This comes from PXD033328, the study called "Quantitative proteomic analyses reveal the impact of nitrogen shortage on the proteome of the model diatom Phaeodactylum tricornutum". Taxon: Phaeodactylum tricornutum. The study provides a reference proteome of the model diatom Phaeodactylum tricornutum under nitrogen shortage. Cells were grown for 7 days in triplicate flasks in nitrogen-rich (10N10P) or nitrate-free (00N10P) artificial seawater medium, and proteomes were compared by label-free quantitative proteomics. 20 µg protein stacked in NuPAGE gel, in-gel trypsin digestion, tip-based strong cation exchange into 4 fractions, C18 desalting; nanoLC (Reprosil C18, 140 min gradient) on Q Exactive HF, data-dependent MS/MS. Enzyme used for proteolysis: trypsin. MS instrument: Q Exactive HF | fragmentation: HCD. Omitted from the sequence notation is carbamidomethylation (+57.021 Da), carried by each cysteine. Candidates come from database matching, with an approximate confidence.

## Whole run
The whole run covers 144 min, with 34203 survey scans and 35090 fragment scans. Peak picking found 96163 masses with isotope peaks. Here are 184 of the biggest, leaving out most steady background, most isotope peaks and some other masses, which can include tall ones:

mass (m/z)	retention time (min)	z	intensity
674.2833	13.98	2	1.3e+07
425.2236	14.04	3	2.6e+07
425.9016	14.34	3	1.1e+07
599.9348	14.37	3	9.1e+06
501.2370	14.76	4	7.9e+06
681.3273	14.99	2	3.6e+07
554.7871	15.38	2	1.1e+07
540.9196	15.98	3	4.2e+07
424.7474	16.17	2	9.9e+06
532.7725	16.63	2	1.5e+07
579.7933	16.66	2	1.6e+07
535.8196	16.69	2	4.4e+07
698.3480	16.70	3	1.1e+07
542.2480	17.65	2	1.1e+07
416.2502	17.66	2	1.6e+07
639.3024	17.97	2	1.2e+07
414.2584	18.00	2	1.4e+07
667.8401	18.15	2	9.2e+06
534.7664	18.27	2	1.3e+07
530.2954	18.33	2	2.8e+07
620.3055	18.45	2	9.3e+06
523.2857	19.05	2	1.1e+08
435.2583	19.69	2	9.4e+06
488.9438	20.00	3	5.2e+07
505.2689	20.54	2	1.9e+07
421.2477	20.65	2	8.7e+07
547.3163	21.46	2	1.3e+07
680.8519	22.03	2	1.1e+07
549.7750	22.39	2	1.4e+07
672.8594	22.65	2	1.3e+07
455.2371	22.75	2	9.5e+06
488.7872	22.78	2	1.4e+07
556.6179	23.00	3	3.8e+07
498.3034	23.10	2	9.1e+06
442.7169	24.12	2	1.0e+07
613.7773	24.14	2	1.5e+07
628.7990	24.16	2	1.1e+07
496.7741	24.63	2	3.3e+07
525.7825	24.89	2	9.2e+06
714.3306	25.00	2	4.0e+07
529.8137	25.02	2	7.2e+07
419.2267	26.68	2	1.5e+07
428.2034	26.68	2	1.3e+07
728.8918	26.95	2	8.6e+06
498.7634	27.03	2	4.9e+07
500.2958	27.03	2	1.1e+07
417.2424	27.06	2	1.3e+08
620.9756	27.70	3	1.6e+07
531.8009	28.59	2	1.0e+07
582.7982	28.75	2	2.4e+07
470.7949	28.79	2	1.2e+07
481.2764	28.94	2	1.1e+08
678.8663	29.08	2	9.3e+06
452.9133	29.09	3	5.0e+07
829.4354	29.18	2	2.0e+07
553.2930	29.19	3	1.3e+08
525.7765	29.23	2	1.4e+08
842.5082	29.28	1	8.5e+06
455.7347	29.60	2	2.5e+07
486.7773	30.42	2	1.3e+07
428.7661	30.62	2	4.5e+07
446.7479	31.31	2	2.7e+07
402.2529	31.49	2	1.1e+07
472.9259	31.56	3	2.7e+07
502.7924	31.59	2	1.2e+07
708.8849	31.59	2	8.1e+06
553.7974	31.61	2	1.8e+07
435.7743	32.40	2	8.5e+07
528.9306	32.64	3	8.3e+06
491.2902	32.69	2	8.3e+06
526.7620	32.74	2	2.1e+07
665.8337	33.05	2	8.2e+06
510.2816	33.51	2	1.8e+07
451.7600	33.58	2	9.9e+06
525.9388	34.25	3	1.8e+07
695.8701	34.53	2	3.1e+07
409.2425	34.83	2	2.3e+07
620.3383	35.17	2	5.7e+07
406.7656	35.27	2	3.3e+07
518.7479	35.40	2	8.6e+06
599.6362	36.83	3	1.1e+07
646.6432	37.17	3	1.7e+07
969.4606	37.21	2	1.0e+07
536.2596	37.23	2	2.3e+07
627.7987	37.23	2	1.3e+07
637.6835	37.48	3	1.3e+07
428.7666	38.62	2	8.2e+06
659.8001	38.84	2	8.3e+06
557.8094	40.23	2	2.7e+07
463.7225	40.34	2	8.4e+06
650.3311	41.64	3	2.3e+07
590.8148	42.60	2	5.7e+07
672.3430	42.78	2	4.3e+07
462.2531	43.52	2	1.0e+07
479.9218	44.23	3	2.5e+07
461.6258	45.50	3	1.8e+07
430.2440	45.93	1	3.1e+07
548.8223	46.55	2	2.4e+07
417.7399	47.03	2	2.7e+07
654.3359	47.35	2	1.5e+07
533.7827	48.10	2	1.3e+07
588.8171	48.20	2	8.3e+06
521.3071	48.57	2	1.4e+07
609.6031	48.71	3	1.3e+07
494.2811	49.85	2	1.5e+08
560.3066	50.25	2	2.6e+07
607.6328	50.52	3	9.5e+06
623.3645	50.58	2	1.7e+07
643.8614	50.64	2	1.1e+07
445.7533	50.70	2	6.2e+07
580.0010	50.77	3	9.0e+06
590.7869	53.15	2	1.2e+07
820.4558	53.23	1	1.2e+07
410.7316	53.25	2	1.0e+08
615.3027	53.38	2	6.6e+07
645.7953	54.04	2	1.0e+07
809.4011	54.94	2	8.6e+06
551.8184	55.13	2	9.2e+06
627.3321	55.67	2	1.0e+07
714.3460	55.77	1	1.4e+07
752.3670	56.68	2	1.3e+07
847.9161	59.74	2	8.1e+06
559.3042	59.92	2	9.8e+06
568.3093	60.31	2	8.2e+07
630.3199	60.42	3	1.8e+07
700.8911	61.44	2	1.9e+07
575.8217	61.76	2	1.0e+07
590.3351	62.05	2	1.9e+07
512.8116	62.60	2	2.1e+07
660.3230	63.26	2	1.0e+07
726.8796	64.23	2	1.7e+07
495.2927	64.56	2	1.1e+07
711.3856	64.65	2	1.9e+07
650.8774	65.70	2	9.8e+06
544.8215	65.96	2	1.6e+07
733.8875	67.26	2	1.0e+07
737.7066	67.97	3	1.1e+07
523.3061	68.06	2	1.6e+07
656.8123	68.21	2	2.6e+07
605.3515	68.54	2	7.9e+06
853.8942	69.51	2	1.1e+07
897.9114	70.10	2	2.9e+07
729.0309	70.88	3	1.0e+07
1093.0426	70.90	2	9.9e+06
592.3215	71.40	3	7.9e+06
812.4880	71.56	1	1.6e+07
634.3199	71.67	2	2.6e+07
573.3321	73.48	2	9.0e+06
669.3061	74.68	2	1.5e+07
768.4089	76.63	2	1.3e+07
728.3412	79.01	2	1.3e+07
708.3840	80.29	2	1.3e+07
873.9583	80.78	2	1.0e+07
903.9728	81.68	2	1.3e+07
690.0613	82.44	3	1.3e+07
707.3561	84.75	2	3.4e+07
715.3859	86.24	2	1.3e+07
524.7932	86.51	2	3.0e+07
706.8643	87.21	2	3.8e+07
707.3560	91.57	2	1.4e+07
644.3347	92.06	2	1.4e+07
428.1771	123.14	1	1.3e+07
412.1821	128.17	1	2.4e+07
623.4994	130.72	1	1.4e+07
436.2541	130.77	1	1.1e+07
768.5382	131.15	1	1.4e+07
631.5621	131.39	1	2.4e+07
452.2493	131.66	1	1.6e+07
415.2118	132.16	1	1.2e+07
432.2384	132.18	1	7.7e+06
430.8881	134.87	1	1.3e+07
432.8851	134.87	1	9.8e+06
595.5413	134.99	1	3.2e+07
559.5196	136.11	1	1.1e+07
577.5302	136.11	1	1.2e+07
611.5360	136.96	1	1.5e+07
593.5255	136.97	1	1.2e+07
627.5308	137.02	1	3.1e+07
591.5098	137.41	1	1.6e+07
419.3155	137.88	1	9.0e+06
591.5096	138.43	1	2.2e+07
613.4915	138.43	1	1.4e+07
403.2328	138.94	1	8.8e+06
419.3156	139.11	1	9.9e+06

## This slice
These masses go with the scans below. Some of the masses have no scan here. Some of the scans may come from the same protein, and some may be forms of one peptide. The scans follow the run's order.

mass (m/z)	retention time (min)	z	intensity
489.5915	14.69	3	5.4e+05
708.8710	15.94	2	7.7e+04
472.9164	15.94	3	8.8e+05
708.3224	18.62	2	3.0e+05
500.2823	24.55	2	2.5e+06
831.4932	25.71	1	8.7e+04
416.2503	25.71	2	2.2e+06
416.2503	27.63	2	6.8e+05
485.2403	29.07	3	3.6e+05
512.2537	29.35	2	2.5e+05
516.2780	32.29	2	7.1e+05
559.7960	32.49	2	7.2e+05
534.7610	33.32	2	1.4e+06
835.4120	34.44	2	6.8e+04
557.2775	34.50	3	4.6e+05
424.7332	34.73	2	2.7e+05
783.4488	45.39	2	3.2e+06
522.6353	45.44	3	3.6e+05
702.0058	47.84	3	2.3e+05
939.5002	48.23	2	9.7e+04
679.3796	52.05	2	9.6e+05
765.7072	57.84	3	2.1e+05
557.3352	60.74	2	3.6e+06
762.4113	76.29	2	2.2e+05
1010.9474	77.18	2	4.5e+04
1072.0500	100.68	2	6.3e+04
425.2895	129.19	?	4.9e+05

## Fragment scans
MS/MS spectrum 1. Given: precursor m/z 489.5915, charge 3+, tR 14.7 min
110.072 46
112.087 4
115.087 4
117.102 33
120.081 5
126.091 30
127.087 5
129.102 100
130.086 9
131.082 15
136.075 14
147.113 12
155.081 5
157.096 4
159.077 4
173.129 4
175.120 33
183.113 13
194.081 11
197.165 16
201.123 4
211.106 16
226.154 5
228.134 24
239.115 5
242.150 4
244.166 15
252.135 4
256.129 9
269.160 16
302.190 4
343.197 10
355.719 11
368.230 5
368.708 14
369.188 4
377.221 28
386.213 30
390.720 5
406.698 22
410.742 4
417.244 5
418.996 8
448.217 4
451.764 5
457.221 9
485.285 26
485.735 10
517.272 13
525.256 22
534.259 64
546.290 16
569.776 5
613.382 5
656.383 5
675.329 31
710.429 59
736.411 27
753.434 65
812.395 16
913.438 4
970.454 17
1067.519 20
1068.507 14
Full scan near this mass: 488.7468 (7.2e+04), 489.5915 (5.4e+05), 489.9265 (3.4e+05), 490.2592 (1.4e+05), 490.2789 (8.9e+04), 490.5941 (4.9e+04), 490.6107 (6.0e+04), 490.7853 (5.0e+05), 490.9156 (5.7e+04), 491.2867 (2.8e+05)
Explained peaks: 110.072 immonium H, 112.087 immonium R-NH3, 175.120 y_1+, 256.129 internal SAP, 269.160 b_6-NH3++, 406.698 y_6++, 417.244 y_3+, 448.217 y_7-H2O++, 457.221 y_7++, 485.735 y_8++, 525.256 y_9-H2O++, 534.259 y_9++, 546.290 y_4+, 569.776 y_10++, 675.329 y_5+, 812.395 y_6+, 913.438 y_7+, 970.454 y_8+, 1067.519 y_9+
Peptide: KLSAPGTHEELER (high)

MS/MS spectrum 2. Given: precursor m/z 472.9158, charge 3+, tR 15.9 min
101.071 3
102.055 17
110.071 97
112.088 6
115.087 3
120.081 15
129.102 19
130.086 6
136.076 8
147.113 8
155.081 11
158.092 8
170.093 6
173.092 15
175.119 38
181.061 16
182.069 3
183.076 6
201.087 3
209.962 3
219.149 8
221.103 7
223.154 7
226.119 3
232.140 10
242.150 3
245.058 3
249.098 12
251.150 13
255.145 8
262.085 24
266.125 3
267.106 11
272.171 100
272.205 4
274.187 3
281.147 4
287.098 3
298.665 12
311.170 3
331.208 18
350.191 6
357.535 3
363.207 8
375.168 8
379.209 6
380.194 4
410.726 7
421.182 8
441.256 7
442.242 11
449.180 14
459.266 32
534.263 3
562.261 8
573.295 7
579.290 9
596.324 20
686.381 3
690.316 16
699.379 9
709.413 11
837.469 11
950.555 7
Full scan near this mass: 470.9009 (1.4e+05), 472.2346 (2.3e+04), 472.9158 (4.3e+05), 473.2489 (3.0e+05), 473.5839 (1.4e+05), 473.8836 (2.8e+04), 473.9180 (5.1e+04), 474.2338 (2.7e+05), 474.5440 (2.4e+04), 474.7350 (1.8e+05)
Explained peaks: 101.071 immonium Q, 102.055 a_1+, 110.071 immonium H, 112.088 immonium R-NH3, 158.092 y_1-NH3+, 173.092 a_2+, 175.119 y_1+, 183.076 b_2-H2O+, 201.087 b_2+, 223.154 internal HL-CO, 232.140 y_2+, 242.150 internal LQ, 249.098 internal EH-H2O, 251.150 internal HL, 266.125 internal HQ, 267.106 internal EH, 298.665 y_5++, 331.208 y_3+, 363.207 y_9+++, 379.209 internal HLQ, 380.194 internal EHL, 410.726 y_7-NH3++, 441.256 y_4-H2O+, 442.242 y_4-NH3+, 449.180 b_4-H2O+, 459.266 y_4+, 562.261 b_5-H2O+, 579.290 y_5-NH3+, 596.324 y_5+, 690.316 b_6-H2O+, 709.413 y_6+, 837.469 y_7+, 950.555 y_8+
Peptide: EAEHLQLHQVGR (high)

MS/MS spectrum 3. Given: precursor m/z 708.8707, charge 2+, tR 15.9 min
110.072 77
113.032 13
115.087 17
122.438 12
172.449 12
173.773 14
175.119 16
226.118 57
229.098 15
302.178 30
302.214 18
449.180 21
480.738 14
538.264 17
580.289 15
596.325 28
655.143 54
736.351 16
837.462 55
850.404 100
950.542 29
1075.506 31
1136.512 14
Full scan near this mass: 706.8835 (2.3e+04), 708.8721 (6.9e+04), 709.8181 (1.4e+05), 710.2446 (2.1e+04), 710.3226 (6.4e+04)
Same neutral mass as scan 2, at another charge and at about the same time. Recurring here: scan 2's y_1+, y_5+, y_7+ and y_8+.
Explained peaks: 110.072 immonium H, 175.119 y_1+, 449.180 b_4-H2O+, 596.325 y_5+, 837.462 y_7+, 950.542 y_8+
Peptide: EAEHLQLHQVGR (fairly high)

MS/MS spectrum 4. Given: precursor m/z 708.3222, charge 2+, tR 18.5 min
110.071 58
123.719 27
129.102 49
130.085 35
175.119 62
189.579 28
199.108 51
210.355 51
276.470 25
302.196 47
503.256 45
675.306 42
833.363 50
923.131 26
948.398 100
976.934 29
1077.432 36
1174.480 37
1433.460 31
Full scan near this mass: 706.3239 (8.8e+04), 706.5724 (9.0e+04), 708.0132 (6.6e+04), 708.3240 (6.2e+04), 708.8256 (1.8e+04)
Explained peaks: 175.119 y_1+, 503.256 y_4+, 675.306 y_6+, 833.363 y_8+, 948.398 y_9+, 1077.432 y_10+, 1174.480 y_11+
Peptide: GALPEDSAGDDNVR (high)

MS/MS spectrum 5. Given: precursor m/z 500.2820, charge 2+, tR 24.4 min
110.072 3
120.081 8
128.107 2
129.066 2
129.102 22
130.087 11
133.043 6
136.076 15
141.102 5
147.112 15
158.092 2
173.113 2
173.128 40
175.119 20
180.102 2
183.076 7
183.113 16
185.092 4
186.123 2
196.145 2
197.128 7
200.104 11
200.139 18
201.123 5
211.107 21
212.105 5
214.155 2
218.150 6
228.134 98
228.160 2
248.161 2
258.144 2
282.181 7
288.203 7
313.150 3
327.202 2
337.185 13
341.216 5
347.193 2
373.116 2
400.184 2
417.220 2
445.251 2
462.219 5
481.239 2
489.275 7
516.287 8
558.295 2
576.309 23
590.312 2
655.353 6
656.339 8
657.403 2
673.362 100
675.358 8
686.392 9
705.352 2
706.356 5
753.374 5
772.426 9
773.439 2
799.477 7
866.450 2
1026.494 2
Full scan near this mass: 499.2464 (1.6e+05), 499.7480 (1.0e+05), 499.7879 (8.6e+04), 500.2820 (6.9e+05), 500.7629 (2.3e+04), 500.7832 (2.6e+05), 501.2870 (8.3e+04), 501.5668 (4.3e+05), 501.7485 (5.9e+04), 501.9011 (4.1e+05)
Explained peaks: 129.066 internal GA, 158.092 y_1-NH3+, 175.119 y_1+, 185.092 internal PS, 197.128 internal VP, 200.139 a_2+, 211.107 b_2-NH3+, 228.134 b_2+, 258.144 internal ASV, 313.150 internal PSGA, 327.202 b_3+, 337.185 y_7++, 400.184 internal PSGAS, 489.275 y_5+, 558.295 y_6-H2O+, 576.309 y_6+, 655.353 y_7-H2O+, 656.339 y_7-NH3+, 673.362 y_7+, 772.426 y_8+
Peptide: LNVPSGASVR (high)

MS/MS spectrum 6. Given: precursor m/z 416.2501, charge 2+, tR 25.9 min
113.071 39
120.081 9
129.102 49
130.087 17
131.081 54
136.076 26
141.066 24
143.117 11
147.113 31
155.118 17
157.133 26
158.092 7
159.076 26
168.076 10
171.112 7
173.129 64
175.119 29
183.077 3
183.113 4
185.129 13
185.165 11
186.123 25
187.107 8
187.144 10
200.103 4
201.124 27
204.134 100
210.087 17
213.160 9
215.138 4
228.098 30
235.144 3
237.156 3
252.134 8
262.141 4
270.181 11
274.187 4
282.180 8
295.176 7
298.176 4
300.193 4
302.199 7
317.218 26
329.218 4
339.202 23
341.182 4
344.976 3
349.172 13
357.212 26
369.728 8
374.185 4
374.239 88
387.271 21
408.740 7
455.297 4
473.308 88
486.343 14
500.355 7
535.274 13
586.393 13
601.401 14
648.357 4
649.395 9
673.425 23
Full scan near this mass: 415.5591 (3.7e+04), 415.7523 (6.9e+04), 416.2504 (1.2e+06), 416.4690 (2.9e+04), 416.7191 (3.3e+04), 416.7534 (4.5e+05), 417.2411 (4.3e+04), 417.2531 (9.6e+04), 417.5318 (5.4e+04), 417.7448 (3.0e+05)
Explained peaks: 129.102 y_1-H2O+, 130.087 y_1-NH3+, 131.081 a_2+, 141.066 b_2-H2O+, 143.117 internal GI-CO, 147.113 y_1+, 159.076 b_2+, 171.112 internal GI, 173.129 internal SI-CO, 183.113 internal SI-H2O, 185.165 internal IV-CO, 186.123 y_2-H2O+, 187.107 y_2-NH3+, 201.124 internal SI, 204.134 y_2+, 213.160 internal IV, 228.098 b_3-H2O+, 237.156 y_5++, 270.181 internal IVG, 300.193 y_3-NH3+, 317.218 y_3+, 341.182 b_4-H2O+, 357.212 y_4-NH3+, 374.239 y_4+, 473.308 y_5+, 586.393 y_6+, 673.425 y_7+
Peptide: GTSIVGIGK (high)

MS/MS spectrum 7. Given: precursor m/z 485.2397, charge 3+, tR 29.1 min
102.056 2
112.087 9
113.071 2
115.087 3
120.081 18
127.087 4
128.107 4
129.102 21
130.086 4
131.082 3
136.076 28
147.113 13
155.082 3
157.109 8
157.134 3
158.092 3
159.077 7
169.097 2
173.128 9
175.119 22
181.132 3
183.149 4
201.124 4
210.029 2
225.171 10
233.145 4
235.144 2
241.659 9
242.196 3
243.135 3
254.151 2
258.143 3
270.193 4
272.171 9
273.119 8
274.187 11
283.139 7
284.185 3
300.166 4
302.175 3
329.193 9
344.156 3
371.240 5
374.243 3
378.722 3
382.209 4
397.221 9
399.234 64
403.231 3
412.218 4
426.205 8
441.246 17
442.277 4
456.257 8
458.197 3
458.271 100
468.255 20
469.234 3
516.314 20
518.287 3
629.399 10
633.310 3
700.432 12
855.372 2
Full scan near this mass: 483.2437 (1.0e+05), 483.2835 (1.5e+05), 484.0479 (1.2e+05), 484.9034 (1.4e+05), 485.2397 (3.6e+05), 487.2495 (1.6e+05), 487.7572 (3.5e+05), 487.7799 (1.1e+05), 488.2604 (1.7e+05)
Explained peaks: 102.056 immonium E, 129.102 y_1-H2O+, 130.086 y_1-NH3+, 136.076 immonium Y, 147.113 y_1+, 169.097 b_2-NH3+, 258.143 y_2-H2O+, 272.171 a_3+, 283.139 b_3-NH3+, 300.166 b_3+, 397.221 b_4+, 518.287 y_4+, 633.310 y_5+
Peptide: KGNPIM(+15.99)YDLEEK selected as M+1 (medium)

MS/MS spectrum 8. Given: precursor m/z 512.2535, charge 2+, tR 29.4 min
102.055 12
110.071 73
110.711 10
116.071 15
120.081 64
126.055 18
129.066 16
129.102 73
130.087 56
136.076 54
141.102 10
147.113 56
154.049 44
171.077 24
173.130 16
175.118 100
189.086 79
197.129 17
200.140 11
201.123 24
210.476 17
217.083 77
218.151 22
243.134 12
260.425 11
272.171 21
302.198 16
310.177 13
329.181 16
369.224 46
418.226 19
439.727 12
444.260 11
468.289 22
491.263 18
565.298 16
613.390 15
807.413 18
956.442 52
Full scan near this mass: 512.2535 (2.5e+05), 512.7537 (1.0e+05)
Explained peaks: 102.055 immonium E, 120.081 immonium F, 129.102 y_1-H2O+, 130.087 y_1-NH3+, 147.113 y_1+, 189.086 a_2+, 200.140 y_2-H2O+, 201.123 y_2-NH3+, 217.083 b_2+, 218.151 y_2+, 329.181 y_3-H2O+, 418.226 y_4+, 565.298 y_5+, 807.413 y_7+
Peptide: SEEIFAEAK (high)

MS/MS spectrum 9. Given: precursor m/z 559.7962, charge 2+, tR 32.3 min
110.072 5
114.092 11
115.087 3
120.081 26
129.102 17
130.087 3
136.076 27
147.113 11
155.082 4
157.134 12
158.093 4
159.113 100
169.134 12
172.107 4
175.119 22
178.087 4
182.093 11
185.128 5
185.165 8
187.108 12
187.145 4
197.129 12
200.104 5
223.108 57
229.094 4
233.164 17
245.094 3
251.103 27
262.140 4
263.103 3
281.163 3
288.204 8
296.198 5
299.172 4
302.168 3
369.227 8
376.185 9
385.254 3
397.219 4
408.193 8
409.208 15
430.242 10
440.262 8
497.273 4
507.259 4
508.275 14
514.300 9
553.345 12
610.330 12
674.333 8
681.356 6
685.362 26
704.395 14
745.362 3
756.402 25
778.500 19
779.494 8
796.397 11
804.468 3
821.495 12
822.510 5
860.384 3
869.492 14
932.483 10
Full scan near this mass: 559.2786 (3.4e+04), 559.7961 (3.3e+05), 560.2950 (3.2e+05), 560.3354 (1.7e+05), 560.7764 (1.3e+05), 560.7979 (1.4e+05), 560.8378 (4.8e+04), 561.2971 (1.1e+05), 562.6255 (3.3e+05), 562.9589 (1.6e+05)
Explained peaks: 120.081 immonium F, 129.102 y_1-H2O+, 130.087 y_1-NH3+, 147.113 y_1+, 159.113 a_2+, 187.108 b_2+, 229.094 internal GGN, 262.140 y_2+, 296.198 internal PVV, 409.208 y_3+, 508.275 y_4+, 704.395 y_6+, 932.483 y_9+
Peptide: SVGGNPVVFDK (high)

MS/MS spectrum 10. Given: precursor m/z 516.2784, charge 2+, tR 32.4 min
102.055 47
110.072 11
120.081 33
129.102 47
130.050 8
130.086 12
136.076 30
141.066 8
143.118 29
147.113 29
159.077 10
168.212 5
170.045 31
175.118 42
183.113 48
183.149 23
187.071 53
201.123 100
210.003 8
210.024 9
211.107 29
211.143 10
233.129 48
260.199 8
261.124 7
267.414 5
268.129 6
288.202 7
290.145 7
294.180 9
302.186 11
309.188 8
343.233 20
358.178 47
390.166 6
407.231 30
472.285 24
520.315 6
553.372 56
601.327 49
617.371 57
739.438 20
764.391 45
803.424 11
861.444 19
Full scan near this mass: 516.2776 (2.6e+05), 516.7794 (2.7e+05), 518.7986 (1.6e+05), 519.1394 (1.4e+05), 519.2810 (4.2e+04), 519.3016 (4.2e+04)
Explained peaks: 102.055 a_1+, 129.102 y_1-H2O+, 130.086 y_1-NH3+, 147.113 y_1+, 201.123 a_2+, 211.107 b_2-H2O+, 260.199 y_2+, 268.129 b_3-H2O+, 309.188 y_5++, 343.233 y_3-CH4SO+, 358.178 internal PIM(+15.99), 407.231 y_3+, 520.315 y_4+, 553.372 y_5-CH4SO+, 617.371 y_5+, 739.438 y_7-CH4SO+, 803.424 y_7+
Peptide: EVGEPIM(+15.99)IK (high)

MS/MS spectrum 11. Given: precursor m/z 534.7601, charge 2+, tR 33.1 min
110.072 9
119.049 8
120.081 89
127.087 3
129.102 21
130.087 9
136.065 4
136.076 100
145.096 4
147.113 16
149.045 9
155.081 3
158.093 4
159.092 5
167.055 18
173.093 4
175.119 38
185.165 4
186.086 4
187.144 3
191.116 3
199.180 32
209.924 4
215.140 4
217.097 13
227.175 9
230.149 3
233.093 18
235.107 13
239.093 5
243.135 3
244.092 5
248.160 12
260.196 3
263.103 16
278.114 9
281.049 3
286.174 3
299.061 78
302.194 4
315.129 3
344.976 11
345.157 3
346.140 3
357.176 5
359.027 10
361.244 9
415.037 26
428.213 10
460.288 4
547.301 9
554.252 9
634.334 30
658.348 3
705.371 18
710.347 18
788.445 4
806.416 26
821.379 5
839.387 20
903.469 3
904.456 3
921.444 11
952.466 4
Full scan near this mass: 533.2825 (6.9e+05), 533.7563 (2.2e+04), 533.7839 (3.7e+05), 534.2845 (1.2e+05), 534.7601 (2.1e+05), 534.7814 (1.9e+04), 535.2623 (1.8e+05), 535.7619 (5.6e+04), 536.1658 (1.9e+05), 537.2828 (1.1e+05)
Explained peaks: 120.081 immonium F, 158.093 y_1-NH3+, 175.119 y_1+, 235.107 a_2+, 263.103 b_2+, 346.140 b_3-H2O+, 547.301 y_4+, 634.334 y_5+, 705.371 y_6+, 806.416 y_7+, 921.444 y_8+
Peptide: FDTASCLVR (high)

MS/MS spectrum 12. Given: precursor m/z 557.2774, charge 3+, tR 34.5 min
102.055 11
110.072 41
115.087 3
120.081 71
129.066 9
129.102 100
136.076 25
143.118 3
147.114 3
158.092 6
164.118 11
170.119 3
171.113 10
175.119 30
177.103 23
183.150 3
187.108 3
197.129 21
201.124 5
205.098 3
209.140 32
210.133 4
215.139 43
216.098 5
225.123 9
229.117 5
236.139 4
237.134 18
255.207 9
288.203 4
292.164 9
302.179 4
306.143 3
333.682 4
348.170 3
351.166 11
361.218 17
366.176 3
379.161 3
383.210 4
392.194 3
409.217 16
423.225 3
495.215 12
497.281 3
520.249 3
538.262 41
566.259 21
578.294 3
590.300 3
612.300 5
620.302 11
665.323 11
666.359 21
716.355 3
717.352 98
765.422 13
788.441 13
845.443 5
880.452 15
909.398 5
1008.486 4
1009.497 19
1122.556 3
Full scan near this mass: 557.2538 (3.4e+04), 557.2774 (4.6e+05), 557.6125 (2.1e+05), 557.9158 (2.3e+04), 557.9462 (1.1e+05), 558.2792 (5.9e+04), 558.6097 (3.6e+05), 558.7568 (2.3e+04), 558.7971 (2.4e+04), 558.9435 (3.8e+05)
Explained peaks: 102.055 a_1+, 120.081 immonium F, 136.076 immonium Y, 158.092 y_1-NH3+, 175.119 y_1+, 215.139 a_2+, 216.098 internal TGG, 225.123 b_2-H2O+, 306.143 internal GFT, 361.218 y_3+, 379.161 internal TGGY, 423.225 y_8++, 612.300 y_12++, 620.302 y_6+, 717.352 y_7+, 845.443 y_8+, 1122.556 y_11+
Peptide: EIGFTGGYKPGSDVSR (fairly high)

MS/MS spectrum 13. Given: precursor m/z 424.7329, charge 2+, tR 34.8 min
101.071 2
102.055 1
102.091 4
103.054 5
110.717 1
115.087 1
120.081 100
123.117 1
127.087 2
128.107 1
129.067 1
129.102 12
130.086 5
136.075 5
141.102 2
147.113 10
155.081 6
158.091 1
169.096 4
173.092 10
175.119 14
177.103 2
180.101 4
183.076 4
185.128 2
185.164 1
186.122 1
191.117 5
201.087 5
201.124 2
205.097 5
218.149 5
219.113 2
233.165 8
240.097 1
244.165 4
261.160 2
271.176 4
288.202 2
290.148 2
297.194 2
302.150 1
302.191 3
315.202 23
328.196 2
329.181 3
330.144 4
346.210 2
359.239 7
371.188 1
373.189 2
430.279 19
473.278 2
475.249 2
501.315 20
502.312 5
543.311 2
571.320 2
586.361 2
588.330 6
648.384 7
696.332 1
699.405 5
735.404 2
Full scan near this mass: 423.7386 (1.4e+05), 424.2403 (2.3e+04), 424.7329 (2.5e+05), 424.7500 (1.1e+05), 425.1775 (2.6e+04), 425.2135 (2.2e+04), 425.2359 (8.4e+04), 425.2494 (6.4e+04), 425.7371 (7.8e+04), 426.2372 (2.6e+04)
Explained peaks: 102.055 a_1+, 120.081 immonium F, 158.091 y_1-NH3+, 173.092 a_2+, 175.119 y_1+, 183.076 b_2-H2O+, 185.128 internal AL, 191.117 internal AF-CO, 201.087 b_2+, 219.113 internal AF, 271.176 y_2-NH3+, 288.202 y_2+, 290.148 internal AFA, 330.144 b_3-H2O+, 359.239 y_3+, 430.279 y_4+, 501.315 y_5+, 648.384 y_6+
Peptide: EAFAAALR (fairly high)

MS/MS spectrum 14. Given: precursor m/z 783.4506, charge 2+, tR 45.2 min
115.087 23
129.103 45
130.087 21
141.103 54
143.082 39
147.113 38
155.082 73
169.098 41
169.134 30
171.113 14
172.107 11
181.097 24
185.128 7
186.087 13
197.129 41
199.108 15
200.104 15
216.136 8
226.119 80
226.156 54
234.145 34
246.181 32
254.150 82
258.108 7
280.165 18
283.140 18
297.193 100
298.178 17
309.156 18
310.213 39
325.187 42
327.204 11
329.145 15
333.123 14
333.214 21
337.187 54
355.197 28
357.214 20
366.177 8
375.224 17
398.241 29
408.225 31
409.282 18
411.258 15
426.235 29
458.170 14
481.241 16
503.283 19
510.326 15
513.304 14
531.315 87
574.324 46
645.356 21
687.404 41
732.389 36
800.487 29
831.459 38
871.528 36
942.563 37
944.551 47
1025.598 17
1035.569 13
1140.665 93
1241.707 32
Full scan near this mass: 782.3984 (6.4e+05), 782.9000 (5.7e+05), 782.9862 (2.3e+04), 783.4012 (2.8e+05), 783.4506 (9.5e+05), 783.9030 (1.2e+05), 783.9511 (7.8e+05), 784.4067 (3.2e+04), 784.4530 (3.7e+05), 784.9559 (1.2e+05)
Explained peaks: 129.103 y_1-H2O+, 130.087 y_1-NH3+, 141.103 a_2+, 147.113 y_1+, 169.098 b_2+, 216.136 y_2-H2O+, 226.119 b_3+, 234.145 y_2+, 254.150 internal PGV, 280.165 internal VTP-H2O, 297.193 a_4+, 298.178 internal VTP, 310.213 internal PVI, 325.187 b_4+, 333.214 y_3+, 355.197 internal PGVT, 398.241 a_5+, 408.225 b_5-H2O+, 409.282 internal PVIV, 411.258 internal TPVI, 426.235 b_5+, 513.304 y_5-H2O+, 531.315 y_5+, 645.356 y_6+, 732.389 y_7+, 831.459 y_8+, 944.551 y_9+, 1025.598 y_10-H2O+, 1140.665 y_11+, 1241.707 y_12+
Peptide: APGVTPVIVSNPTVSK (high)

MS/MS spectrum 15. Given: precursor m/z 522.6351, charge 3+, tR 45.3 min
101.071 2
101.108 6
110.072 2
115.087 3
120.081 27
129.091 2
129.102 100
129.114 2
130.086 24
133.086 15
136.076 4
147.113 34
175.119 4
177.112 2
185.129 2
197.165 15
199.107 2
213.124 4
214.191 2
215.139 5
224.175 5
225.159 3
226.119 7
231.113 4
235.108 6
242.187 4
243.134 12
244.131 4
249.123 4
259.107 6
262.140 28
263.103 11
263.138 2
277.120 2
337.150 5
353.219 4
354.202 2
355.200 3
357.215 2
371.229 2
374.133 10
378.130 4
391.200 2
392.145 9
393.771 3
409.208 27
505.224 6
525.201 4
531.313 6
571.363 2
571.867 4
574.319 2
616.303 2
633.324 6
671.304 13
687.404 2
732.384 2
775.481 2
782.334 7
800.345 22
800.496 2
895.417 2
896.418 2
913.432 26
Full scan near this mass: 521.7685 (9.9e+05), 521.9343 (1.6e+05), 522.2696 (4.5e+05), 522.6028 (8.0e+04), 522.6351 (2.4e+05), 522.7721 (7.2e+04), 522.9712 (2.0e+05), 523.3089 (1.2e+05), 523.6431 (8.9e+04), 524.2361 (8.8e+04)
The same neutral mass as scan 14, at another charge and at about the same time. Shared peaks include scan 14's b_3+, y_1+, y_5+ and y_7+.
Explained peaks: 101.108 immonium K, 129.102 y_1-H2O+, 130.086 y_1-NH3+, 147.113 y_1+, 226.119 b_3+, 531.313 y_5+, 732.384 y_7+
Peptide: APGVTPVIVSNPTVSK (fairly high)
Another precursor seems to contribute: KLEFDFDK [z=2] - 242.187 b_2+, 262.140 y_2+, 371.229 b_3+, 409.208 y_3+, 633.324 b_5+, 671.304 y_5+, 800.345 y_6+, 895.417 b_7+, 913.432 y_7+

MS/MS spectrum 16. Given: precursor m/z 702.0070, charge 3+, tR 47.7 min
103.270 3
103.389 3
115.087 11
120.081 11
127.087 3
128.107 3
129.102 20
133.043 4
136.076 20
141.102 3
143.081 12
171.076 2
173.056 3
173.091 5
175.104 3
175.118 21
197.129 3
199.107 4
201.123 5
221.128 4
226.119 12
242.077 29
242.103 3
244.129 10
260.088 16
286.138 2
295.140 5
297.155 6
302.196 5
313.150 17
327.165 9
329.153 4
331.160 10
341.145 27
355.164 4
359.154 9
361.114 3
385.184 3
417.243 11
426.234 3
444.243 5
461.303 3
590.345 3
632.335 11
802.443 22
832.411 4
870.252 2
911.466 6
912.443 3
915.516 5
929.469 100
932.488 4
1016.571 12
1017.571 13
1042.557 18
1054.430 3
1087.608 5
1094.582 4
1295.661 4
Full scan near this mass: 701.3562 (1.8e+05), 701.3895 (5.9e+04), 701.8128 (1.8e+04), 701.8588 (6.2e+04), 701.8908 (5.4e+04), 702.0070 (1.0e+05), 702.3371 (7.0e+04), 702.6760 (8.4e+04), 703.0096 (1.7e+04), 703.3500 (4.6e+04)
Explained peaks: 115.087 a_2+, 120.081 immonium F, 129.102 y_1-H2O+, 133.043 immonium C(cam), 136.076 immonium Y, 143.081 b_2+, 226.119 b_3-H2O+, 244.129 b_3+, 313.150 b_4-H2O+, 331.160 b_4+, 361.114 internal CAE, 444.243 internal ESVK, 461.303 y_4+, 590.345 y_5+, 1094.582 y_9+
Peptide: AATSATFCAEYNNLESVKK (fairly high)

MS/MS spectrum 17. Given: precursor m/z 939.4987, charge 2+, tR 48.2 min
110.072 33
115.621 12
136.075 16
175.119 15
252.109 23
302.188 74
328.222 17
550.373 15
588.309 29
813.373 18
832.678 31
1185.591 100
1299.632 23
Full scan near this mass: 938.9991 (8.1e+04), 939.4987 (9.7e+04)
Explained peaks: 110.072 immonium H, 175.119 y_1+, 252.109 internal HN, 328.222 b_3+, 588.309 y_5+, 813.373 y_7-H2O+, 1185.591 y_11+, 1299.632 y_12+
Peptide: LLTIHNPVSAQDGNLER selected as M+1 (fairly high)

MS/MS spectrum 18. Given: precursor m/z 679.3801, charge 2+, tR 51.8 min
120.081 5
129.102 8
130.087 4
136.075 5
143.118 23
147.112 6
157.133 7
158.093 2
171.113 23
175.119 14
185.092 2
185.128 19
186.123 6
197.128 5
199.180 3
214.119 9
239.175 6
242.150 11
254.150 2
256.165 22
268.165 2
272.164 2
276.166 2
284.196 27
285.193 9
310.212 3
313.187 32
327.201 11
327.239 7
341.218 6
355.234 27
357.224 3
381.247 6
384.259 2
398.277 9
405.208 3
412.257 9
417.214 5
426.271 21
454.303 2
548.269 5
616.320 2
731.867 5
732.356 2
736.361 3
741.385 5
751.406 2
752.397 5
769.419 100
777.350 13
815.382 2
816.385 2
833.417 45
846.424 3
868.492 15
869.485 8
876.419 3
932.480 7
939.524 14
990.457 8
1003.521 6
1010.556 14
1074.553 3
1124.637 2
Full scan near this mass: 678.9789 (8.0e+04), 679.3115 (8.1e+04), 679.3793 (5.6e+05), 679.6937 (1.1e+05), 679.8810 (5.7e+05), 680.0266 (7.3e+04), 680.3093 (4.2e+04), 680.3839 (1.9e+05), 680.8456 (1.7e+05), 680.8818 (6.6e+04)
Explained peaks: 143.118 a_2+, 158.093 y_1-NH3+, 171.113 b_2+, 175.119 y_1+, 242.150 internal AAV, 256.165 internal IAA, 268.165 internal AVP, 284.196 b_3+, 327.239 a_4+, 355.234 b_4+, 357.224 y_3-CH4SO+, 398.277 a_5+, 417.214 y_7++, 426.271 b_5+, 736.361 y_6+, 769.419 y_7-CH4SO+, 816.385 y_7-NH3+, 833.417 y_7+, 868.492 y_8-CH4SO+, 932.480 y_8+, 939.524 y_9-CH4SO+, 1003.521 y_9+, 1010.556 y_10-CH4SO+, 1074.553 y_10+
Peptide: AVIAAVPSVEM(+15.99)VR (high)

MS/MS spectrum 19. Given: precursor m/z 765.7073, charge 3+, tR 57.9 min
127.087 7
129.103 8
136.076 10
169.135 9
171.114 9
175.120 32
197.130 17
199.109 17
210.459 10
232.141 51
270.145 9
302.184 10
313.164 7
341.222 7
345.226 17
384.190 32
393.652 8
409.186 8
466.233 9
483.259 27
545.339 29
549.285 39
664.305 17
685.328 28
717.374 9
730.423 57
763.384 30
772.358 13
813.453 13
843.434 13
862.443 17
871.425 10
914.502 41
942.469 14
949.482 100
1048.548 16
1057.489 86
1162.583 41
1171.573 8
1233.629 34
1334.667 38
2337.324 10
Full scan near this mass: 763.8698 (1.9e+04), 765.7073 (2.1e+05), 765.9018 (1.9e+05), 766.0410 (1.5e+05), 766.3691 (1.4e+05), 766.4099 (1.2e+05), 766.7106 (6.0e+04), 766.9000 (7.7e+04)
Explained peaks: 127.087 b_2-NH3++, 175.120 y_1+, 232.141 y_2+, 345.226 y_3+, 545.339 y_5+, 685.328 b_6+, 730.423 y_7+, 772.358 b_7+, 843.434 a_8+, 871.425 b_8+, 914.502 y_9-CH4SO+, 942.469 b_9+, 1057.489 b_10+
Peptide: IRDGQDSVADLM(+15.99)TM(+15.99)GQSLIGR (high)
Another precursor seems to contribute: VPTANVSVVDLTCR [z=2] - 197.130 b_2+, 483.259 b_5+, 549.285 y_4+, 664.305 y_5+, 763.384 y_6+, 862.443 y_7+, 949.482 y_8+, 1048.548 y_9+, 1162.583 y_10+, 1233.629 y_11+

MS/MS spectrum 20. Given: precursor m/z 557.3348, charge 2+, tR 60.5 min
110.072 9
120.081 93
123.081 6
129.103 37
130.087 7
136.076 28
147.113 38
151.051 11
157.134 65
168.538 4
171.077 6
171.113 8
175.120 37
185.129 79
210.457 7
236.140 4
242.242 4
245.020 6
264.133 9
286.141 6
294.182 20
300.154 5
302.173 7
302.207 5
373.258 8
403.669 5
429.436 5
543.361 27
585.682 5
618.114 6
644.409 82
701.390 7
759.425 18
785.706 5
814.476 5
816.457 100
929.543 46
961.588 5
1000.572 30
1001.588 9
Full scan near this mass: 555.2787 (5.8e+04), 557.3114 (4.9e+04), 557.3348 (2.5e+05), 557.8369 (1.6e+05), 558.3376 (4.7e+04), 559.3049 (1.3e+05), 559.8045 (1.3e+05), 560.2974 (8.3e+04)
Explained peaks: 157.134 a_2+, 171.113 internal LG, 175.120 y_1+, 185.129 b_2+, 286.141 internal LGD, 373.258 y_3+, 543.361 y_5+, 644.409 y_6+, 816.457 y_8+, 929.543 y_9+, 1000.572 y_10+
Peptide: IALGDTGLVVR (high)

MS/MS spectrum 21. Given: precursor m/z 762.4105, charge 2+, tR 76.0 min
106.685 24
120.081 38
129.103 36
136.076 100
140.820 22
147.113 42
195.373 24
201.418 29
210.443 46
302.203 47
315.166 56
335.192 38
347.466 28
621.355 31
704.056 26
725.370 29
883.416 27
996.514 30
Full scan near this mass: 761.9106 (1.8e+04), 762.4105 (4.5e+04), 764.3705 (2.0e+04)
Explained peaks: 120.081 immonium F, 129.103 y_1-H2O+, 147.113 y_1+, 315.166 b_3+, 335.192 y_3+, 883.416 y_8+
Peptide: NSLVLIASENFTSK selected as M+1 (medium)

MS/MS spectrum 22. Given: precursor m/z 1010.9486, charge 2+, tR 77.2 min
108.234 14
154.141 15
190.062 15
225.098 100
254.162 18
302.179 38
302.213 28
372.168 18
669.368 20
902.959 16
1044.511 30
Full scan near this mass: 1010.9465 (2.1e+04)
Explained peaks: 225.098 b_2+, 372.168 b_3+, 669.368 y_5+, 1044.511 y_8+
Peptide: SHFTGNADM(+15.99)PYDFFLSR (fairly high)

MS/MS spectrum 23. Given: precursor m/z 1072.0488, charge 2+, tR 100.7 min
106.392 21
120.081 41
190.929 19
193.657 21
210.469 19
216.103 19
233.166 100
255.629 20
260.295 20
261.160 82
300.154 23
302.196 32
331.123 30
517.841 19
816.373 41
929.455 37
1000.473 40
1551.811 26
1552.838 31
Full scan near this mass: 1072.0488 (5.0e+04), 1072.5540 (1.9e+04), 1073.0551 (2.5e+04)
Explained peaks: 120.081 immonium F, 233.166 a_2+, 261.160 b_2+, 331.123 internal AGSD, 816.373 y_7+, 929.455 y_8+, 1000.473 y_9+, 1551.811 y_14+
Peptide: FLAGSDPIDILAIGSCHIDK selected as M+1 (fairly high)

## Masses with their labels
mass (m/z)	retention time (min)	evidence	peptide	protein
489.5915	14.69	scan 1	KLSAPGTHEELER	glutamate-1-semialdehyde 2,1-aminomutase (B7G134)
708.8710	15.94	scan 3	EAEHLQLHQVGR	urease (B7G7W5)
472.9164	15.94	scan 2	EAEHLQLHQVGR	urease (B7G7W5)
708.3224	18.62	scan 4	GALPEDSAGDDNVR	urease (B7G7W5)
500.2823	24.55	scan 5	LNVPSGASVR	urease (B7G7W5)
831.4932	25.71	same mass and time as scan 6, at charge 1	GTSIVGIGK	urease (B7G7W5)
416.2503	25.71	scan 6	GTSIVGIGK	urease (B7G7W5)
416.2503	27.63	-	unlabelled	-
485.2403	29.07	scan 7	KGNPIM(+15.99)YDLEEK selected as M+1 (uncertain)	SHMT2, if the peptide is right
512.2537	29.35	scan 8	SEEIFAEAK	glutamate-1-semialdehyde 2,1-aminomutase (B7G134)
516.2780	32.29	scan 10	EVGEPIM(+15.99)IK	Myo-inositol 2-dehydrogenase putative (B5Y3B2)
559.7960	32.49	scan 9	SVGGNPVVFDK	glutamate-1-semialdehyde 2,1-aminomutase (B7G134)
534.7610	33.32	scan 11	FDTASCLVR	Myo-inositol 2-dehydrogenase putative (B5Y3B2)
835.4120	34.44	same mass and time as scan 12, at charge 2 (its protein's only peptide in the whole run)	EIGFTGGYKPGSDVSR	DUF1995 domain-containing protein (B7GAR8) (rests on one peptide)
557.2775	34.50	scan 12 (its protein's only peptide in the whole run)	EIGFTGGYKPGSDVSR	DUF1995 domain-containing protein (B7GAR8) (rests on one peptide)
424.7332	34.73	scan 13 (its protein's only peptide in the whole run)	EAFAAALR	Uncharacterized protein (A0A8J9TK45) (rests on one peptide)
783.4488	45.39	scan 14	APGVTPVIVSNPTVSK	Myo-inositol 2-dehydrogenase putative (B5Y3B2)
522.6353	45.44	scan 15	APGVTPVIVSNPTVSK	Myo-inositol 2-dehydrogenase putative (B5Y3B2)
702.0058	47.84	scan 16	AATSATFCAEYNNLESVKK	glutamate-1-semialdehyde 2,1-aminomutase (B7G134)
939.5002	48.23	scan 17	LLTIHNPVSAQDGNLER selected as M+1	urease (B7G7W5)
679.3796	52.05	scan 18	AVIAAVPSVEM(+15.99)VR	glutamate-1-semialdehyde 2,1-aminomutase (B7G134)
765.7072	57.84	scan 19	IRDGQDSVADLM(+15.99)TM(+15.99)GQSLIGR	urease (B7G7W5)
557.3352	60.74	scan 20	IALGDTGLVVR	urease (B7G7W5)
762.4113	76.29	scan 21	NSLVLIASENFTSK selected as M+1 (uncertain)	SHMT2, if the peptide is right
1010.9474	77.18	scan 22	SHFTGNADM(+15.99)PYDFFLSR	Myo-inositol 2-dehydrogenase putative (B5Y3B2)
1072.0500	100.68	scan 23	FLAGSDPIDILAIGSCHIDK selected as M+1	Myo-inositol 2-dehydrogenase putative (B5Y3B2)
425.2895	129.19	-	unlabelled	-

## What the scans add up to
- Scans 1, 8, 9, 16 and 18: 5 peptides of glutamate-1-semialdehyde 2,1-aminomutase (PHATRDRAFT_50966, B7G134). These scans cover residues 47-55, 71-81, 141-153, 214-232 and 357-369 of its 468 residues.
- Scans 2, 3, 4, 5, 6, 17, 19 and 20: 7 peptides of urease (PHATRDRAFT_29702, B7G7W5). These scans cover residues 50-61, 90-110, 136-152, 237-246, 330-340, 401-409 and 699-712 of its 878 residues.
- Scans 10, 11, 14, 15, 22 and 23: 5 peptides of Myo-inositol 2-dehydrogenase putative (PHATR_3639, B5Y3B2). These scans cover residues 33-48, 150-158, 192-211, 222-230 and 277-293 of its 347 residues.